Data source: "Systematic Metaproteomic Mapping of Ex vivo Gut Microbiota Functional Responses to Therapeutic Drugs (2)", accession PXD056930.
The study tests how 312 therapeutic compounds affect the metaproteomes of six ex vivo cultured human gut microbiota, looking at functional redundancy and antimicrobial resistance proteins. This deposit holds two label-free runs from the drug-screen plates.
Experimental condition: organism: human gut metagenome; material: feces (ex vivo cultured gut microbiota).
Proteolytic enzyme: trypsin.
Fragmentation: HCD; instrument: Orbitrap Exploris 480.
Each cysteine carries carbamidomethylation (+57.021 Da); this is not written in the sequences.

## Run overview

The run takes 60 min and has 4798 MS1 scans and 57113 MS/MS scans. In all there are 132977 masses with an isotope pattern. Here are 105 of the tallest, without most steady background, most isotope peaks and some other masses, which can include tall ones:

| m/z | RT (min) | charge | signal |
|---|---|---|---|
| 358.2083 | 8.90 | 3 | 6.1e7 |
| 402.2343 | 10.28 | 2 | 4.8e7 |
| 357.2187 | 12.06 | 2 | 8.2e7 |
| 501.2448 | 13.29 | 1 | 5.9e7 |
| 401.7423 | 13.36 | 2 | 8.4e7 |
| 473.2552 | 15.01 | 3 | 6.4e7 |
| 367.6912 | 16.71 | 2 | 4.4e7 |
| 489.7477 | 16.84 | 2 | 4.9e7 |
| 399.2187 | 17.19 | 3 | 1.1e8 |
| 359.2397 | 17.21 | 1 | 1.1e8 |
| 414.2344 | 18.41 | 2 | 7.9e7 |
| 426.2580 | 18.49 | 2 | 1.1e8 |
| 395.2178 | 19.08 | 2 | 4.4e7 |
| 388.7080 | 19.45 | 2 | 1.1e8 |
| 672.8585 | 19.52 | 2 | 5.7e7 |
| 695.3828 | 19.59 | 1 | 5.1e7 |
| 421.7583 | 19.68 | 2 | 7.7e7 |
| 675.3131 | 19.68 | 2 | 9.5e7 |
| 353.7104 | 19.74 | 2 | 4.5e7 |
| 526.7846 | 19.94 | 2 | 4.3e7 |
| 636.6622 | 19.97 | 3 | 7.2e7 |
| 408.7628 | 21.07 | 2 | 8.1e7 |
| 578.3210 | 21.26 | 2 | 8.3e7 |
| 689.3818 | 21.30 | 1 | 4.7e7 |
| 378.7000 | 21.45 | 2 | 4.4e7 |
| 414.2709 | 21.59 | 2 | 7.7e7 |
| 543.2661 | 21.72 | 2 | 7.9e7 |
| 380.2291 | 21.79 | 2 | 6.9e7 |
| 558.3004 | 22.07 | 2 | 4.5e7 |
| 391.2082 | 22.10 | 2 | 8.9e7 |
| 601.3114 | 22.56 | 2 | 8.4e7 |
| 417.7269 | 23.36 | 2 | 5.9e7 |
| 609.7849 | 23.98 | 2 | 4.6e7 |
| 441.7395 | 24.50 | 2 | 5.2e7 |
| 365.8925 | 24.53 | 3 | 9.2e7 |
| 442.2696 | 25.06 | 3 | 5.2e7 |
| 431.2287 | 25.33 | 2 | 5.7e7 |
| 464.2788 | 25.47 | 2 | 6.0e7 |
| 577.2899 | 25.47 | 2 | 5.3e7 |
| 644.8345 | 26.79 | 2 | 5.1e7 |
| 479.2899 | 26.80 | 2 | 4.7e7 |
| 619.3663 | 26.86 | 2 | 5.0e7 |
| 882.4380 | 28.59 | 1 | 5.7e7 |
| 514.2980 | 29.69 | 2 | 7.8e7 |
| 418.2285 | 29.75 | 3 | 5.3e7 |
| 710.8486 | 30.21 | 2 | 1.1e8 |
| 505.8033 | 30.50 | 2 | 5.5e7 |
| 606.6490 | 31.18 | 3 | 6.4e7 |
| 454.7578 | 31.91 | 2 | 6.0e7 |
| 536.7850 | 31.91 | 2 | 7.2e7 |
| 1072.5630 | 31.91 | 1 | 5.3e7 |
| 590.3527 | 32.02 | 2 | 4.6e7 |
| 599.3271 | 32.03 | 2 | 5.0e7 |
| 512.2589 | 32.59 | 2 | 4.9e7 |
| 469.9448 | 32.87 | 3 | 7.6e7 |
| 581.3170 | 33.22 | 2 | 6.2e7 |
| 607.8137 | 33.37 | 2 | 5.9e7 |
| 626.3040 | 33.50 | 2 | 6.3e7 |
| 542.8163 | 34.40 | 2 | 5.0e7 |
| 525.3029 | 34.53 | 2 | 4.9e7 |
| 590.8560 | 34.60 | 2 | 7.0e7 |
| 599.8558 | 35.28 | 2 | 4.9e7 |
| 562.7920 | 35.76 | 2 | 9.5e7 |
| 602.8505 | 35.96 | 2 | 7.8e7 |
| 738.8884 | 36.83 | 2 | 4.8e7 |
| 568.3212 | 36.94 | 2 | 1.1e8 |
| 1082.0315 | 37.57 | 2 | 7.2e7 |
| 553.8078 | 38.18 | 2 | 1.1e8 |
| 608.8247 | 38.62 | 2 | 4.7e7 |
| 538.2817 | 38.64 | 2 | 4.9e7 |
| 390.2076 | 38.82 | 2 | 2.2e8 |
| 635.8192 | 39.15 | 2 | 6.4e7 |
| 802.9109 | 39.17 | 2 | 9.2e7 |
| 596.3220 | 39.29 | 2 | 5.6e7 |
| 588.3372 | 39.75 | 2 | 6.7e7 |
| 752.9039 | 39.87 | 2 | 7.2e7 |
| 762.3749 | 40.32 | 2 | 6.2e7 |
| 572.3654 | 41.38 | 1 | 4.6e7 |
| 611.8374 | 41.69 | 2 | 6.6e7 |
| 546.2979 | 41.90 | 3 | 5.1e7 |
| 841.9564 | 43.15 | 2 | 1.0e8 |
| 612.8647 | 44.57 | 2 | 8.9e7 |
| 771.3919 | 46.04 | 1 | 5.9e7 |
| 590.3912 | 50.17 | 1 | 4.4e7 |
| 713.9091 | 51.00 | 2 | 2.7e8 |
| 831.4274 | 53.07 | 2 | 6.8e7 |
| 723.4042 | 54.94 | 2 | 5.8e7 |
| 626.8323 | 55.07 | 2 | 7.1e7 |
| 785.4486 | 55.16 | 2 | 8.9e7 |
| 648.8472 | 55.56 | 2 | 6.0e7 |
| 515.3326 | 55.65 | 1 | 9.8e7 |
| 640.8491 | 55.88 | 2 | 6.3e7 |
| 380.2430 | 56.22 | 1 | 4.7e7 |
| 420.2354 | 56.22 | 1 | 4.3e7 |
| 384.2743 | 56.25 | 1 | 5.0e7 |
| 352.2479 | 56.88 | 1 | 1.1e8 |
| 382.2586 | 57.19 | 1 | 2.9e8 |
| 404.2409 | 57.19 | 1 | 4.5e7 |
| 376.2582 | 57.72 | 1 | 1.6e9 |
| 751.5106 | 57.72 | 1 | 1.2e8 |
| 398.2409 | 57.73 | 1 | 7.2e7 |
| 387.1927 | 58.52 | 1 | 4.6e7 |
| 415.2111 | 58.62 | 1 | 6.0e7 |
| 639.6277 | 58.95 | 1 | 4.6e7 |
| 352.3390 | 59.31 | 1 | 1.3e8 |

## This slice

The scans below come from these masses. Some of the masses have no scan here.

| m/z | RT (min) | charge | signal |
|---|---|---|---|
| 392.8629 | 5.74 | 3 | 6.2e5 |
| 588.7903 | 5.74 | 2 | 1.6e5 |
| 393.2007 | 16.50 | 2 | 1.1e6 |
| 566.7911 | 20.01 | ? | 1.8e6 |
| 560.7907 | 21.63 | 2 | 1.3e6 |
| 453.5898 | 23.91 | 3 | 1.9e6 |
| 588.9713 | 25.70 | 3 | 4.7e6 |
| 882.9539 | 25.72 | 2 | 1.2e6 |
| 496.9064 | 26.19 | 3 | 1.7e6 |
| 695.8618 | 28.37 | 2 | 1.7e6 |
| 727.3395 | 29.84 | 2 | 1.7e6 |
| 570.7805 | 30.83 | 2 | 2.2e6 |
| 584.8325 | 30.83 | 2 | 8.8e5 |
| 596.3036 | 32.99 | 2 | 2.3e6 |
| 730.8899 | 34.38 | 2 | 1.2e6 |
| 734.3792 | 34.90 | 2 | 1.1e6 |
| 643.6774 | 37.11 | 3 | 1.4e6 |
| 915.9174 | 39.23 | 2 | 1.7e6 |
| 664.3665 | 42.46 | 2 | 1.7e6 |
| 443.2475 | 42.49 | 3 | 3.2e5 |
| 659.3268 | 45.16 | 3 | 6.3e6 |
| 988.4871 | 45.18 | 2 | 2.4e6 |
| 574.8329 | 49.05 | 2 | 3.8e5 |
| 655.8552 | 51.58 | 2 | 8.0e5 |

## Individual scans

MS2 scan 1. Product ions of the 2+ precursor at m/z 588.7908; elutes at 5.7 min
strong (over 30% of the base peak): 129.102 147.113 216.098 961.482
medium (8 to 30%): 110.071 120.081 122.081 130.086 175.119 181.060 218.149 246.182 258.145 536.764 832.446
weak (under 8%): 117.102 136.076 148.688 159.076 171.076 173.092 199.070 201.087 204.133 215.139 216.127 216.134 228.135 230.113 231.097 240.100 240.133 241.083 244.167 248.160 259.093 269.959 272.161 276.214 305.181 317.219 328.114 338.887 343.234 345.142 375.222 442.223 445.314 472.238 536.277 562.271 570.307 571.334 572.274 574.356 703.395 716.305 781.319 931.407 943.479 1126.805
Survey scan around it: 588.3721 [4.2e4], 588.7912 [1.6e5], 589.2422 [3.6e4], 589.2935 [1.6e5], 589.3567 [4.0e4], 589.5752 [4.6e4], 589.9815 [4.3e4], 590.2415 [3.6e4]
What it could be:
1) SQEEEEKAVK - confident
Ion assignments: y(1)+ = 147.113, y(2)+ = 246.182, y(3)+ = 317.219, y(4)+ = 445.314, y(5)+ = 574.356, y(6)+ = 703.395, y(7)+ = 832.446, y(8)+ = 961.482, b(2)+ = 216.098, b(3)+ = 345.142, b(8)+ = 931.407, y(1)-H2O+ = 129.102, y(1)-NH3+ = 130.086, y(8)-H2O+ = 943.479, y(8)-H2O++ = 472.238, y(9)-H2O++ = 536.277, y(9)-NH3++ = 536.764, b(2)-NH3+ = 199.070, b(3)-NH3+ = 328.114, int. EE-CO = 231.097, int. EK-H2O = 240.133, int. EE-H2O = 241.083, int. EK = 258.145, int. EE = 259.093

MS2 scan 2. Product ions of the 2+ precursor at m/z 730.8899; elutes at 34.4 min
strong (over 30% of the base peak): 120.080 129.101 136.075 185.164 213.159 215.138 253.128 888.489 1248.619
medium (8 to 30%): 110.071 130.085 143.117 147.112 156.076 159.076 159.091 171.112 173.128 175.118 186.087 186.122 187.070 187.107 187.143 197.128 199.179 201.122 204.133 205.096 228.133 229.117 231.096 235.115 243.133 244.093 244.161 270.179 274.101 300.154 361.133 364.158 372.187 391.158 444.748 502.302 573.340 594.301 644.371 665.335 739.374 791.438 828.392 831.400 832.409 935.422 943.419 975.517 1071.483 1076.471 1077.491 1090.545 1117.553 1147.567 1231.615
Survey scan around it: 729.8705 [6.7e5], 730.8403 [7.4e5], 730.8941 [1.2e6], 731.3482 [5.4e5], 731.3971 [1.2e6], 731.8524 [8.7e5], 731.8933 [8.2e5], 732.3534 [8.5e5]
What it could be:
1) VLTGDSPFAANALGK - confident
Ion assignments: y(1)+ = 147.112, y(2)+ = 204.133, y(5)+ = 502.302, y(7)+ = 644.371, y(8)+ = 791.438, y(9)+ = 888.489, y(9)++ = 444.748, y(10)+ = 975.517, y(11)+ = 1090.545, y(12)+ = 1147.567, y(13)+ = 1248.619, b(2)+ = 213.159, y(1)-H2O+ = 129.101, y(1)-NH3+ = 130.085, y(2)-H2O+ = 186.122, y(2)-NH3+ = 187.107, a(2)+ = 185.164, int. LG-CO = 143.117, int. TG = 159.076, int. LG = 171.112, int. AN = 186.087, int. LT-CO = 187.143, int. LT-H2O = 197.128, int. LT = 215.138, int. TGD = 274.101, int. TGDS = 361.133, F immonium = 120.080

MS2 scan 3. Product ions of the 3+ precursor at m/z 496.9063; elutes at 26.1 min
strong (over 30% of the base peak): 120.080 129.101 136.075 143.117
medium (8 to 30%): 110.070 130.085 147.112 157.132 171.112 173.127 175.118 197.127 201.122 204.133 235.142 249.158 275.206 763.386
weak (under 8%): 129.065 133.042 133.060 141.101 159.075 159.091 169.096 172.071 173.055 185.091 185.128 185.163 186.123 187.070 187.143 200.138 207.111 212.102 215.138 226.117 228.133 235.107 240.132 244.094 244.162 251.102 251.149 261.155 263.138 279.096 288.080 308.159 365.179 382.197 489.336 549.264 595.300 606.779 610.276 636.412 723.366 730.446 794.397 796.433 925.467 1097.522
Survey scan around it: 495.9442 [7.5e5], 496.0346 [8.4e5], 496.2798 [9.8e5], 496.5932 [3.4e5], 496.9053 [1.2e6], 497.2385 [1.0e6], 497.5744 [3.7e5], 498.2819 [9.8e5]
What it could be:
1) LYDGDECFTIKK - confident
Ion assignments: y(1)+ = 147.112, y(2)+ = 275.206, y(4)+ = 489.336, y(6)+ = 796.433, y(7)+ = 925.467, y(9)+ = 1097.522, y(9)++ = 549.264, y(10)++ = 606.779, y(1)-H2O+ = 129.101, y(1)-NH3+ = 130.085, a(2)+ = 249.158, int. DGD = 288.080, F immonium = 120.080, C(cam) immonium = 133.042, Y immonium = 136.075

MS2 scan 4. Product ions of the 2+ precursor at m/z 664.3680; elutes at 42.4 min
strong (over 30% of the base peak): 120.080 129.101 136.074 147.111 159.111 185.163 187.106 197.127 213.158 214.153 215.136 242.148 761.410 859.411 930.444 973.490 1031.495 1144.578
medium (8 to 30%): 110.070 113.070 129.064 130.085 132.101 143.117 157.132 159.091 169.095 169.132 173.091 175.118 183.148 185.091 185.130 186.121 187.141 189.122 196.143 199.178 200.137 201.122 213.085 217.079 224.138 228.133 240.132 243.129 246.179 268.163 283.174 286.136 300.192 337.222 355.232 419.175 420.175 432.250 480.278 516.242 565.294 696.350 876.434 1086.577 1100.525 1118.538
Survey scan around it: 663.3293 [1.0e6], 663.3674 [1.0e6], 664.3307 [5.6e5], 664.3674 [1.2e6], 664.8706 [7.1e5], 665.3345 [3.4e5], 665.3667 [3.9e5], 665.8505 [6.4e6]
What it could be:
1) QILPDPVFGDVK - confident
Ion assignments: y(1)+ = 147.111, y(2)+ = 246.179, y(5)+ = 565.294, y(7)+ = 761.410, y(8)+ = 876.434, y(9)+ = 973.490, y(10)+ = 1086.577, b(2)+ = 242.148, b(3)+ = 355.232, y(1)-H2O+ = 129.101, y(1)-NH3+ = 130.085, y(8)-NH3+ = 859.411, b(2)-H2O+ = 224.138, b(3)-H2O+ = 337.222, a(2)+ = 214.153, int. PVFGD = 516.242, F immonium = 120.080

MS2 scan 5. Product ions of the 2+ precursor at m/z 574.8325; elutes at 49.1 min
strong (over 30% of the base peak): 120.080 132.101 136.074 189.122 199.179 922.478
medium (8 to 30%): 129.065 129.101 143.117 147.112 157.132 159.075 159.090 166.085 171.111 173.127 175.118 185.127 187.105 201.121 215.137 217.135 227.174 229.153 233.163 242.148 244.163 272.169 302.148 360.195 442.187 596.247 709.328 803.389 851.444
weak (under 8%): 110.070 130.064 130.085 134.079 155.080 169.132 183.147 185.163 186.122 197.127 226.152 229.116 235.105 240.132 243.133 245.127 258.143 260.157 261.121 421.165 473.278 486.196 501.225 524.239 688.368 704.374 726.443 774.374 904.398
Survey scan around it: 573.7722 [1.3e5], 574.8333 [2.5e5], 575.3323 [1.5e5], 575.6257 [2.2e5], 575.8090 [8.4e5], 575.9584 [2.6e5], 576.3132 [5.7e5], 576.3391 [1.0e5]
What it could be:
1) LIAFSDLLEK - leaning
Ion assignments: y(1)+ = 147.112, y(6)+ = 704.374, y(7)+ = 851.444, y(8)+ = 922.478, b(2)+ = 227.174, y(1)-H2O+ = 129.101, y(1)-NH3+ = 130.085, y(2)-H2O+ = 258.143, a(2)+ = 199.179, int. AFSD = 421.165, F immonium = 120.080

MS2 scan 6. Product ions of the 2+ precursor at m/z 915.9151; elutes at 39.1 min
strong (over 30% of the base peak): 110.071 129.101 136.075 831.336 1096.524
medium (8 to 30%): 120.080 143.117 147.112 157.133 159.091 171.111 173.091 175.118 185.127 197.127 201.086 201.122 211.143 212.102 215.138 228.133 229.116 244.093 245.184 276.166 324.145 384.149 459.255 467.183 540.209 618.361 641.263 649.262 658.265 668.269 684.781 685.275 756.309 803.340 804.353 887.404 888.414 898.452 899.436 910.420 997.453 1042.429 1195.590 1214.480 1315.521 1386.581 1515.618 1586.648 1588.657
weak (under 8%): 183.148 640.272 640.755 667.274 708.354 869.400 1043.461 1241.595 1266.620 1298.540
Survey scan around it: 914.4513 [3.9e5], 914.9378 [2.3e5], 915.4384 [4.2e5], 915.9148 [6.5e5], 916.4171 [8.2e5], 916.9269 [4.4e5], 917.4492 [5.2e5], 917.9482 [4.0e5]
What it could be:
1) HWTDQYPNGDTAEAIL - tentative
2) HWTDQYPNGDTAEALL - tentative
The sequence fits with Ile and with Leu.
Ion assignments, assuming the first: y(2)+ = 245.184, b(2)+ = 324.145, b(4)+ = 540.209, b(5)+ = 668.269, b(6)+ = 831.336, b(8)+ = 1042.429, b(10)+ = 1214.480, b(11)+ = 1315.521, b(11)++ = 658.265, b(12)+ = 1386.581, b(13)+ = 1515.618, b(14)+ = 1586.648, b(11)-H2O++ = 649.262, b(12)-H2O++ = 684.781, b(12)-NH3++ = 685.275, a(6)+ = 803.340, int. PNGD = 384.149, H immonium = 110.071, Y immonium = 136.075, W immonium = 159.091

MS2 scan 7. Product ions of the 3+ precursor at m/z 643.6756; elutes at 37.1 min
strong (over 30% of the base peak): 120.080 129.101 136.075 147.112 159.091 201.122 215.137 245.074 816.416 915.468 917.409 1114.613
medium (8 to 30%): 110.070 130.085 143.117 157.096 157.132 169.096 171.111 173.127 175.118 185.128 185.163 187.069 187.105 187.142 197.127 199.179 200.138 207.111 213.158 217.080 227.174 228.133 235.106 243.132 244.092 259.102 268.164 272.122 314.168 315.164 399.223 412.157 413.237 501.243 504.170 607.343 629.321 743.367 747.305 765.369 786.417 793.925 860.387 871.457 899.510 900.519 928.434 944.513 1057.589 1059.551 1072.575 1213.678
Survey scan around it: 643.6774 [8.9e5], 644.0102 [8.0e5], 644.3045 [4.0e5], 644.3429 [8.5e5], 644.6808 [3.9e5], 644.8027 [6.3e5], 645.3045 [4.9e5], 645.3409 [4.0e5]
What it could be:
1) VGDAMEIVGIKPDRLNTT - confident
Ion assignments: y(7)+ = 816.416, y(8)+ = 944.513, y(9)+ = 1057.589, y(10)+ = 1114.613, y(11)+ = 1213.678, y(11)++ = 607.343, y(14)++ = 793.925, y(17)++ = 915.468, b(2)+ = 157.096, b(3)+ = 272.122, a(2)+ = 129.101, int. GDA = 244.092, int. EIVG = 399.223

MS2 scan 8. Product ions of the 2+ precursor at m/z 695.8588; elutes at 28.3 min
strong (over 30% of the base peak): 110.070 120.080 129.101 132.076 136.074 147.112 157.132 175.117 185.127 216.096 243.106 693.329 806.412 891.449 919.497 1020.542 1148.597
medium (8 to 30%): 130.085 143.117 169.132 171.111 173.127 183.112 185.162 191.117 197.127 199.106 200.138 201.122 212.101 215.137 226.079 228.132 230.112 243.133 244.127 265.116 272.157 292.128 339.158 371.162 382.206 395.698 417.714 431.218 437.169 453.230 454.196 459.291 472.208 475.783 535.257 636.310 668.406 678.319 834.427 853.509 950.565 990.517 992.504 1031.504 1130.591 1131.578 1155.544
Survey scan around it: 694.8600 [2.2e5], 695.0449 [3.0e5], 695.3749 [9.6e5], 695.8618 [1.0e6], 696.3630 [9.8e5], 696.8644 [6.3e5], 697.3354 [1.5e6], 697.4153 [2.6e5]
What it could be:
1) NQQTILGTMQTR - confident
Ion assignments: y(1)+ = 175.117, y(4)+ = 535.257, y(5)+ = 636.310, y(6)+ = 693.329, y(7)+ = 806.412, y(8)+ = 919.497, y(9)+ = 1020.542, y(10)+ = 1148.597, b(2)+ = 243.106, b(3)+ = 371.162, b(4)+ = 472.208, y(10)-H2O+ = 1130.591, y(10)-NH3+ = 1131.578, b(2)-NH3+ = 226.079, b(4)-H2O+ = 454.196, int. LGT = 272.157

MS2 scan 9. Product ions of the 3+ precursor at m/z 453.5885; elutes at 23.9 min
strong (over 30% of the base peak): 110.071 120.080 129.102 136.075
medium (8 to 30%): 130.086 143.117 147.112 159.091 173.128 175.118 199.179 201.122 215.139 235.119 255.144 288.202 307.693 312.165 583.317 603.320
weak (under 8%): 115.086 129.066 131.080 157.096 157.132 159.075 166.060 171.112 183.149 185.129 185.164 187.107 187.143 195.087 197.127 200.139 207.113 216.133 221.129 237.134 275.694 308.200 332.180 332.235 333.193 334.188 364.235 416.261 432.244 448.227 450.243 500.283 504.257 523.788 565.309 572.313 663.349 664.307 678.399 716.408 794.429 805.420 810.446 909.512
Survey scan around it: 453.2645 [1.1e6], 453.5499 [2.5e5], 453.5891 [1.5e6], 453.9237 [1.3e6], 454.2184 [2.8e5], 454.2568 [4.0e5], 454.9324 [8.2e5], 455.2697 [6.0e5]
What it could be:
1) SKPHVNIGTIGHV - confident
Ion assignments: y(2)+ = 255.144, y(3)+ = 312.165, y(6)+ = 583.317, y(8)+ = 810.446, y(9)+ = 909.512, y(10)++ = 523.788, y(11)++ = 572.313, b(2)+ = 216.133, b(3)++ = 157.096, b(4)+ = 450.243, b(6)+ = 663.349, b(6)++ = 332.180, y(2)-H2O+ = 237.134, y(6)-H2O+ = 565.309, H immonium = 110.071

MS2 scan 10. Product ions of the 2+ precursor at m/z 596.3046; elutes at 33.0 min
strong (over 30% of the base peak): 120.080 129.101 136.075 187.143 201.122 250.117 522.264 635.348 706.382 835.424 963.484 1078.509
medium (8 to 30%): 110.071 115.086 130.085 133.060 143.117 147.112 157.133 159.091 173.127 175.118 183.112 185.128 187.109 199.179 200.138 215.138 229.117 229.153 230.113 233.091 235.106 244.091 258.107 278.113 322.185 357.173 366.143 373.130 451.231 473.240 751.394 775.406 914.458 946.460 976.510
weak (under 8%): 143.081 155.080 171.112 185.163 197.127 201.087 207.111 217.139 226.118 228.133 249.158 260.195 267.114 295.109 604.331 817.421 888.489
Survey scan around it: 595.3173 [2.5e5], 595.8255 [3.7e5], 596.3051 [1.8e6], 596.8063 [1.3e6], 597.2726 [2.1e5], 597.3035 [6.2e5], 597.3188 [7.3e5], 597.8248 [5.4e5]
What it could be:
1) IDQEALAEFR - confident
Ion assignments: y(1)+ = 175.118, y(2)+ = 322.185, y(3)+ = 451.231, y(4)+ = 522.264, y(5)+ = 635.348, y(6)+ = 706.382, y(7)+ = 835.424, y(8)+ = 963.484, y(9)+ = 1078.509, b(2)+ = 229.117, b(3)+ = 357.173, y(7)-H2O+ = 817.421, y(8)-NH3+ = 946.460, y(8)-H2O++ = 473.240, a(2)+ = 201.122, int. AL-CO = 157.133, int. AL = 185.128, int. EA = 201.087, int. QE-CO = 230.113, int. DQ = 244.091, int. QE = 258.107, int. DQE = 373.130, F immonium = 120.080

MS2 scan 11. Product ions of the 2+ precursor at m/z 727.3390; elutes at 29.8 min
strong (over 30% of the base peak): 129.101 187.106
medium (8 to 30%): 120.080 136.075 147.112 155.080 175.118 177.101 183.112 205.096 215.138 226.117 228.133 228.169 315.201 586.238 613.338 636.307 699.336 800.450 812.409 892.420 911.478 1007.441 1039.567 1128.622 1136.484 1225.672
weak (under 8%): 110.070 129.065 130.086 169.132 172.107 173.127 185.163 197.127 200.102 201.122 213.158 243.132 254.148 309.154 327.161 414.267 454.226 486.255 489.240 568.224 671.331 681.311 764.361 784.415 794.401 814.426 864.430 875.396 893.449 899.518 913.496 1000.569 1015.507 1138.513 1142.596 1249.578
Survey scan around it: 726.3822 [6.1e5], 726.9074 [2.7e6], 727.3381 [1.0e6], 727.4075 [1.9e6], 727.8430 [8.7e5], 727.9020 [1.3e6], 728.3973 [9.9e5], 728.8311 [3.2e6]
What it could be:
1) GFIEDQQFNAER - confident
Ion assignments: y(1)+ = 175.118, y(4)+ = 489.240, y(5)+ = 636.307, y(6)+ = 764.361, y(7)+ = 892.420, y(8)+ = 1007.441, y(9)+ = 1136.484, y(10)+ = 1249.578, b(2)+ = 205.096, y(7)-NH3+ = 875.396, a(2)+ = 177.101, F immonium = 120.080

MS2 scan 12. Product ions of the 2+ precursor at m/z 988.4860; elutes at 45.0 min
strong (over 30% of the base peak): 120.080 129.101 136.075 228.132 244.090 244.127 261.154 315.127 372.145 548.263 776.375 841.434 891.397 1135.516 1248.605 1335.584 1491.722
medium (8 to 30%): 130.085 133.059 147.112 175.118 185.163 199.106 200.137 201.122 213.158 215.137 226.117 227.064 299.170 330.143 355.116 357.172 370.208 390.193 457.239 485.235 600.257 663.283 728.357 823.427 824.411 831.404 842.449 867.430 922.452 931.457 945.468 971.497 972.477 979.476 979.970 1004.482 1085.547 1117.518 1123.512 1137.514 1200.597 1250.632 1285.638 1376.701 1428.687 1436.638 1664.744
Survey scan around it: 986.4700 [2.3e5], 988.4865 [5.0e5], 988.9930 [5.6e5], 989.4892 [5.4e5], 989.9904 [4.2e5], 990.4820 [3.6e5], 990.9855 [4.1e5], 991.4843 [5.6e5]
What it could be:
1) DQAGIDKIMIDLDGTENK - confident
Ion assignments: y(1)+ = 147.112, y(2)+ = 261.154, y(3)+ = 390.193, y(5)+ = 548.263, y(6)+ = 663.283, y(7)+ = 776.375, y(8)+ = 891.397, y(9)+ = 1004.482, y(10)+ = 1135.516, y(11)+ = 1248.605, y(12)+ = 1376.701, y(13)+ = 1491.722, y(15)++ = 831.404, b(2)+ = 244.090, b(3)+ = 315.127, b(4)+ = 372.145, b(5)+ = 485.235, b(6)+ = 600.257, b(7)+ = 728.357, b(8)+ = 841.434, b(9)+ = 972.477, b(10)+ = 1085.547, b(11)+ = 1200.597, b(13)+ = 1428.687, y(1)-H2O+ = 129.101, y(1)-NH3+ = 130.085, y(2)-NH3+ = 244.127, y(10)-H2O+ = 1117.518, y(17)-NH3++ = 922.452, b(2)-NH3+ = 227.064, b(4)-NH3+ = 355.116, b(8)-H2O+ = 823.427, b(8)-NH3+ = 824.411, a(5)+ = 457.239, parent-H2O++ = 979.476, parent-NH3++ = 979.970, int. AGID = 357.172, int. QAGI = 370.208

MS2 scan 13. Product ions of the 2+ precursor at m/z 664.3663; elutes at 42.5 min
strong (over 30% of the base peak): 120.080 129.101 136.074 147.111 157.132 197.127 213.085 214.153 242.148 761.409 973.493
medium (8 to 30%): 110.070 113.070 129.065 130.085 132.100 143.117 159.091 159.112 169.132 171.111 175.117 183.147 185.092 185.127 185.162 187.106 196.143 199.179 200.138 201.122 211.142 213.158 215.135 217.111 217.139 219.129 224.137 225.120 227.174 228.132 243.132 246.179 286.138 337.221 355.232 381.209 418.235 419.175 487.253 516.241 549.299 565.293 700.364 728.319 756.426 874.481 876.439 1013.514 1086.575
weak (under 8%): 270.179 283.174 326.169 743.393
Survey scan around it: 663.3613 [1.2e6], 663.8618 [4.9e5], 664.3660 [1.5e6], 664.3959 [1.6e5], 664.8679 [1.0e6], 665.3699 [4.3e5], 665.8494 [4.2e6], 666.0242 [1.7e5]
Same precursor as scan 4 and at about the same time. The peaks in common include scan 4's b(3)+, y(1)+, y(2)+, y(5)+, y(7)+, y(8)+, y(9)+ and y(10)+.
What it could be:
1) QILPDPVFGDVK - confident
Ion assignments: y(1)+ = 147.111, y(2)+ = 246.179, y(5)+ = 565.293, y(7)+ = 761.409, y(7)++ = 381.209, y(8)+ = 876.439, y(9)+ = 973.493, y(9)++ = 487.253, y(10)+ = 1086.575, b(2)+ = 242.148, b(3)+ = 355.232, y(1)-H2O+ = 129.101, y(1)-NH3+ = 130.085, b(2)-H2O+ = 224.137, b(2)-NH3+ = 225.120, b(3)-H2O+ = 337.221, b(5)-H2O+ = 549.299, a(2)+ = 214.153, int. PV-CO = 169.132, int. LP-CO = 183.147, int. PD-CO = 185.092, int. PV = 197.127, int. IL-CO = 199.179, int. LP = 211.142, int. PD = 213.085, int. IL = 227.174, int. LPD = 326.169, int. PVFGD = 516.241, F immonium = 120.080

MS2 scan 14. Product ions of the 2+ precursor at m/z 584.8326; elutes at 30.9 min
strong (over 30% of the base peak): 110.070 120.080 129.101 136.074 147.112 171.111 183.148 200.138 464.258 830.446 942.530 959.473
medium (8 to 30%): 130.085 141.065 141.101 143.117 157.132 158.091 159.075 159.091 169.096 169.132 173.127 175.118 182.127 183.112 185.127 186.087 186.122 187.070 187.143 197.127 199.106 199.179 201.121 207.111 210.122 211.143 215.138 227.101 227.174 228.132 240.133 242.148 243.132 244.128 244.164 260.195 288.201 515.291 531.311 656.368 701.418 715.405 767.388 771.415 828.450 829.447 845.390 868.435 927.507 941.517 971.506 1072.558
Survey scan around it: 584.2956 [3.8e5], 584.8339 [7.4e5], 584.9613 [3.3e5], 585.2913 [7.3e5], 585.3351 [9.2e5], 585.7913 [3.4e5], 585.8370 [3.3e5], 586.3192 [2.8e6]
What it could be:
1) VAAPEGIAALEK - confident
Ion assignments: y(1)+ = 147.112, y(5)+ = 531.311, y(7)+ = 701.418, y(9)+ = 927.507, y(9)++ = 464.258, b(2)+ = 171.111, b(3)+ = 242.148, y(1)-H2O+ = 129.101, y(1)-NH3+ = 130.085, a(2)+ = 143.117

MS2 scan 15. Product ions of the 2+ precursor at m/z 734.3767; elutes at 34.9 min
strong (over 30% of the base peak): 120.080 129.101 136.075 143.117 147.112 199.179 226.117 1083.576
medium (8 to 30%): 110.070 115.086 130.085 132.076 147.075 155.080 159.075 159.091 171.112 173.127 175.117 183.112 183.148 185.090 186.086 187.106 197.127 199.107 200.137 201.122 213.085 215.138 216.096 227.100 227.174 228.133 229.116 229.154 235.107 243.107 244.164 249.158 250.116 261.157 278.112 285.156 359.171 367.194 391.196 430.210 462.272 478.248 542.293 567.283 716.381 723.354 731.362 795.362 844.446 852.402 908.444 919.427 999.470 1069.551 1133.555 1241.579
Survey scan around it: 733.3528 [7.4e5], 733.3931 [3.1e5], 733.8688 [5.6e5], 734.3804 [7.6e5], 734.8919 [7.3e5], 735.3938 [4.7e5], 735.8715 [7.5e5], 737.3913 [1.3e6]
What it could be:
1) ILNQFEQEVGYK - confident
Ion assignments: y(1)+ = 147.112, y(3)+ = 367.194, y(7)+ = 852.402, y(8)+ = 999.470, y(10)+ = 1241.579, b(2)+ = 227.174, y(1)-H2O+ = 129.101, y(1)-NH3+ = 130.085, a(2)+ = 199.179, F immonium = 120.080, Y immonium = 136.075

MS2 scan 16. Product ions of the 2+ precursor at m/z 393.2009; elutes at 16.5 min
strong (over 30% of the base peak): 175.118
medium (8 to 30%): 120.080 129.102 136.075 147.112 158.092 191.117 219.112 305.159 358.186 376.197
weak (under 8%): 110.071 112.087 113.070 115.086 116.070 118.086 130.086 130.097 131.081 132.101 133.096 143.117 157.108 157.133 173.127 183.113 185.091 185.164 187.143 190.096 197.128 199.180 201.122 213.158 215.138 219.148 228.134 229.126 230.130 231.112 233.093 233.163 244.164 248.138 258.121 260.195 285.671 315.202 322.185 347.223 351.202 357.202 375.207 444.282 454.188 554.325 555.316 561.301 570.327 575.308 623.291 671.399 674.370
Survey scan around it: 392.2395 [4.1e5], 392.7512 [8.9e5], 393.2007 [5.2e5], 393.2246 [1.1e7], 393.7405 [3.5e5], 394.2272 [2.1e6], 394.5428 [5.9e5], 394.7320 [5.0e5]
What it could be: no reliable match

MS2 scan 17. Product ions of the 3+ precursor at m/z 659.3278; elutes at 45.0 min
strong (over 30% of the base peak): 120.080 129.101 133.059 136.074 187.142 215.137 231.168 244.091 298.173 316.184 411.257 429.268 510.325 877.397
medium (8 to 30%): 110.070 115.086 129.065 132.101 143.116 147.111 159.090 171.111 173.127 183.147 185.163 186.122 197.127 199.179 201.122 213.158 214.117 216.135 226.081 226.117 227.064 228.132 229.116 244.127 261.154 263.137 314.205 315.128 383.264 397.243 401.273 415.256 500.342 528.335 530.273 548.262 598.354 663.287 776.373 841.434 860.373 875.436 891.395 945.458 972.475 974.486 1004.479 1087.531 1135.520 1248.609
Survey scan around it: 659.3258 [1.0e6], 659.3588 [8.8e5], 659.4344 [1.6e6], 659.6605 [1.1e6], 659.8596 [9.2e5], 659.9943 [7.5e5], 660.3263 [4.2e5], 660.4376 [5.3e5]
The same neutral mass as scan 12, at another charge and at about the same time. Recurring here: scan 12's y(2)+, y(5)+, y(6)+, y(7)+, y(8)+, y(9)+, y(10)+ and y(11)+.
What it could be:
1) DQAGIDKIMIDLDGTENK - confident
Ion assignments: y(1)+ = 147.111, y(2)+ = 261.154, y(5)+ = 548.262, y(6)+ = 663.287, y(7)+ = 776.373, y(8)+ = 891.395, y(9)+ = 1004.479, y(10)+ = 1135.520, y(11)+ = 1248.609, b(2)+ = 244.091, b(3)+ = 315.128, b(8)+ = 841.434, b(9)+ = 972.475, y(1)-H2O+ = 129.101, y(2)-NH3+ = 244.127, b(2)-H2O+ = 226.081, b(2)-NH3+ = 227.064

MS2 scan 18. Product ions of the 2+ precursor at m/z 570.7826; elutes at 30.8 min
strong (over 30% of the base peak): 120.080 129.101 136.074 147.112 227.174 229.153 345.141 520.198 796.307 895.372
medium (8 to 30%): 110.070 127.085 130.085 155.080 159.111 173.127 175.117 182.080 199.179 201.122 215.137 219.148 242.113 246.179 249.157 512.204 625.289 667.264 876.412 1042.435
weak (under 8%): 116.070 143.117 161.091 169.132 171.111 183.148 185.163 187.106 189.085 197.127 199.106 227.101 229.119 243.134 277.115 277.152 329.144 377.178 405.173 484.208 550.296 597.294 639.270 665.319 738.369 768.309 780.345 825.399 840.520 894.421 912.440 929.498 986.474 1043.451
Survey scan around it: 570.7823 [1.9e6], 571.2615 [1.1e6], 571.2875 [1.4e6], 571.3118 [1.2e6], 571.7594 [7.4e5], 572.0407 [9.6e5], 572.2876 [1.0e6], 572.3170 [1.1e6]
What it could be:
1) EM[Oxidation]KDIFDVK - tentative
Ion assignments: y(1)+ = 147.112, y(2)+ = 246.179, b(3)+ = 405.173, b(4)+ = 520.198, b(6)+ = 780.345, b(7)+ = 895.372, y(1)-H2O+ = 129.101, y(1)-NH3+ = 130.085, y(2)-NH3+ = 229.153, a(3)+ = 377.178, F immonium = 120.080

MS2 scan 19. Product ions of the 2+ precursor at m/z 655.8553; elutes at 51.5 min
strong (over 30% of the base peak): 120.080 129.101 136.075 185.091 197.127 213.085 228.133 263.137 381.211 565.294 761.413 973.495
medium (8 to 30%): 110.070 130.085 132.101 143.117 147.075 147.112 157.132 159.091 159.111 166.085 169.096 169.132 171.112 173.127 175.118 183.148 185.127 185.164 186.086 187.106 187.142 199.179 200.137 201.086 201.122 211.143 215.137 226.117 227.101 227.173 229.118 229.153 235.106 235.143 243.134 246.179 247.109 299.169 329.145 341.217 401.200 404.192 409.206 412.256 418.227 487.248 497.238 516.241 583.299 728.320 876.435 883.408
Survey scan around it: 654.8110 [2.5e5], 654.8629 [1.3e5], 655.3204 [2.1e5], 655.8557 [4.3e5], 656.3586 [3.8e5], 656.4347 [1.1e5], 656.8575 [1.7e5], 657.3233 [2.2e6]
Against scan 13, the neutral mass is about 17.02 Da lighter. The peaks in common include scan 13's y(1)+, y(2)+, y(5)+, y(7)+, y(7)++, y(8)+, y(9)+ and y(9)++.
What it could be:
1) [Gln->pyro-Glu]-QILPDPVFGDVK - confident
Ion assignments: y(1)+ = 147.112, y(2)+ = 246.179, y(4)+ = 418.227, y(5)+ = 565.294, y(7)+ = 761.413, y(7)++ = 381.211, y(8)+ = 876.435, y(9)+ = 973.495, y(9)++ = 487.248, y(1)-H2O+ = 129.101, y(1)-NH3+ = 130.085, y(2)-NH3+ = 229.153, y(4)-NH3+ = 401.200, a(2)+ = 197.127, int. PDPV = 409.206, int. PVFGD = 516.241, F immonium = 120.080

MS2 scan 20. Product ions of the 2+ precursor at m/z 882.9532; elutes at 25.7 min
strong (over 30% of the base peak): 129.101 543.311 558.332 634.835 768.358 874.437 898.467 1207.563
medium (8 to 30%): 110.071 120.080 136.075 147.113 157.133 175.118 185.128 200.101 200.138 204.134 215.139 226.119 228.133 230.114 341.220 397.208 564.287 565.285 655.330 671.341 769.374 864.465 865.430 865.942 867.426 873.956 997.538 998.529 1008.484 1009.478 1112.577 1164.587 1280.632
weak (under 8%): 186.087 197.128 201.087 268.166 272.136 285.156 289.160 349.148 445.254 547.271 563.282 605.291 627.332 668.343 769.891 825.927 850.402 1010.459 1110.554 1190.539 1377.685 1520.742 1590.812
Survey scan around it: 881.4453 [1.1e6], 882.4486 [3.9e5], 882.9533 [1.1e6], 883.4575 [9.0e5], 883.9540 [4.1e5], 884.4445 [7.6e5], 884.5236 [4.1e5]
What it could be:
1) NLGPDRDVPAGDIGVGGR - confident
Ion assignments: y(1)+ = 175.118, y(3)+ = 289.160, y(5)+ = 445.254, y(6)+ = 558.332, y(10)+ = 898.467, y(11)+ = 997.538, y(13)++ = 634.835, y(17)++ = 825.927, b(2)+ = 228.133, b(3)+ = 285.156, b(7)+ = 768.358, b(8)+ = 867.426, b(12)+ = 1207.563, y(3)-NH3+ = 272.136, y(16)-NH3+ = 1520.742, b(8)-NH3+ = 850.402, b(12)-NH3+ = 1190.539, a(2)+ = 200.138, parent-NH3++ = 874.437, int. VP = 197.128, int. PAG = 226.119, int. LGP = 268.166

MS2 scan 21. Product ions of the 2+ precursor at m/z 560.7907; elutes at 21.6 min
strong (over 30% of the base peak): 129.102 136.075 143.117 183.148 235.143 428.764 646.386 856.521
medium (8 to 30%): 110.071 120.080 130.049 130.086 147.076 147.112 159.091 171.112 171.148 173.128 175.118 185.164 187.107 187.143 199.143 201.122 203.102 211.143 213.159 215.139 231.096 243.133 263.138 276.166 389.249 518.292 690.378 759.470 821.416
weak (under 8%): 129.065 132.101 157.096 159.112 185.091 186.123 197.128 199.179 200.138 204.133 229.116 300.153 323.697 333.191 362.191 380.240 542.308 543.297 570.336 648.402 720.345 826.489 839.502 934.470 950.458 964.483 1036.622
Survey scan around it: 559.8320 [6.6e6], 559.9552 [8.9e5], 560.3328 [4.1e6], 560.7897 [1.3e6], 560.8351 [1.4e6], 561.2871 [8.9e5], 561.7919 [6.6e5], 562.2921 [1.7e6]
What it could be:
1) GLEMTQNSIK - tentative
Ion assignments: y(1)+ = 147.112, y(6)+ = 690.378, y(7)+ = 821.416, y(8)+ = 950.458, b(2)+ = 171.112, b(3)+ = 300.153, y(1)-H2O+ = 129.102, y(1)-NH3+ = 130.086, a(2)+ = 143.117

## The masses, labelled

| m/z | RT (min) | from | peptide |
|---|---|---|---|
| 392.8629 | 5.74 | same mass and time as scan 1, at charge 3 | SQEEEEKAVK |
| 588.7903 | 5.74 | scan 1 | SQEEEEKAVK |
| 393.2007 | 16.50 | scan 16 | not assigned |
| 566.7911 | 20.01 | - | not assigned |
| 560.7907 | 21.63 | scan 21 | GLEMTQNSIK (uncertain) |
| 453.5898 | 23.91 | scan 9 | SKPHVNIGTIGHV |
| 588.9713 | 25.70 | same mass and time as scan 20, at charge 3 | NLGPDRDVPAGDIGVGGR |
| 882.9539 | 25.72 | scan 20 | NLGPDRDVPAGDIGVGGR |
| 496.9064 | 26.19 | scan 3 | LYDGDECFTIKK |
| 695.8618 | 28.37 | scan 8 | NQQTILGTMQTR |
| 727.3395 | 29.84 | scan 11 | GFIEDQQFNAER |
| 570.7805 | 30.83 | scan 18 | EM[Oxidation]KDIFDVK (only a guess) |
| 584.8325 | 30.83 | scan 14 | VAAPEGIAALEK |
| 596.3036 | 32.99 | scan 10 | IDQEALAEFR |
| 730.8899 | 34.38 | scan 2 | VLTGDSPFAANALGK |
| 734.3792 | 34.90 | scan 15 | ILNQFEQEVGYK |
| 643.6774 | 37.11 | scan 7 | VGDAMEIVGIKPDRLNTT |
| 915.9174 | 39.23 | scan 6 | HWTDQYPNGDTAEAIL (I or L uncertain) |
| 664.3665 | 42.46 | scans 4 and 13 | QILPDPVFGDVK |
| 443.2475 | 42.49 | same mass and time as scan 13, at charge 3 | QILPDPVFGDVK |
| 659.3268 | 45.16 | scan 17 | DQAGIDKIMIDLDGTENK |
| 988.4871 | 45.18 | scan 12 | DQAGIDKIMIDLDGTENK |
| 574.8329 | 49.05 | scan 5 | LIAFSDLLEK (uncertain) |
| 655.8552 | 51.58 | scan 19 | [Gln->pyro-Glu]-QILPDPVFGDVK |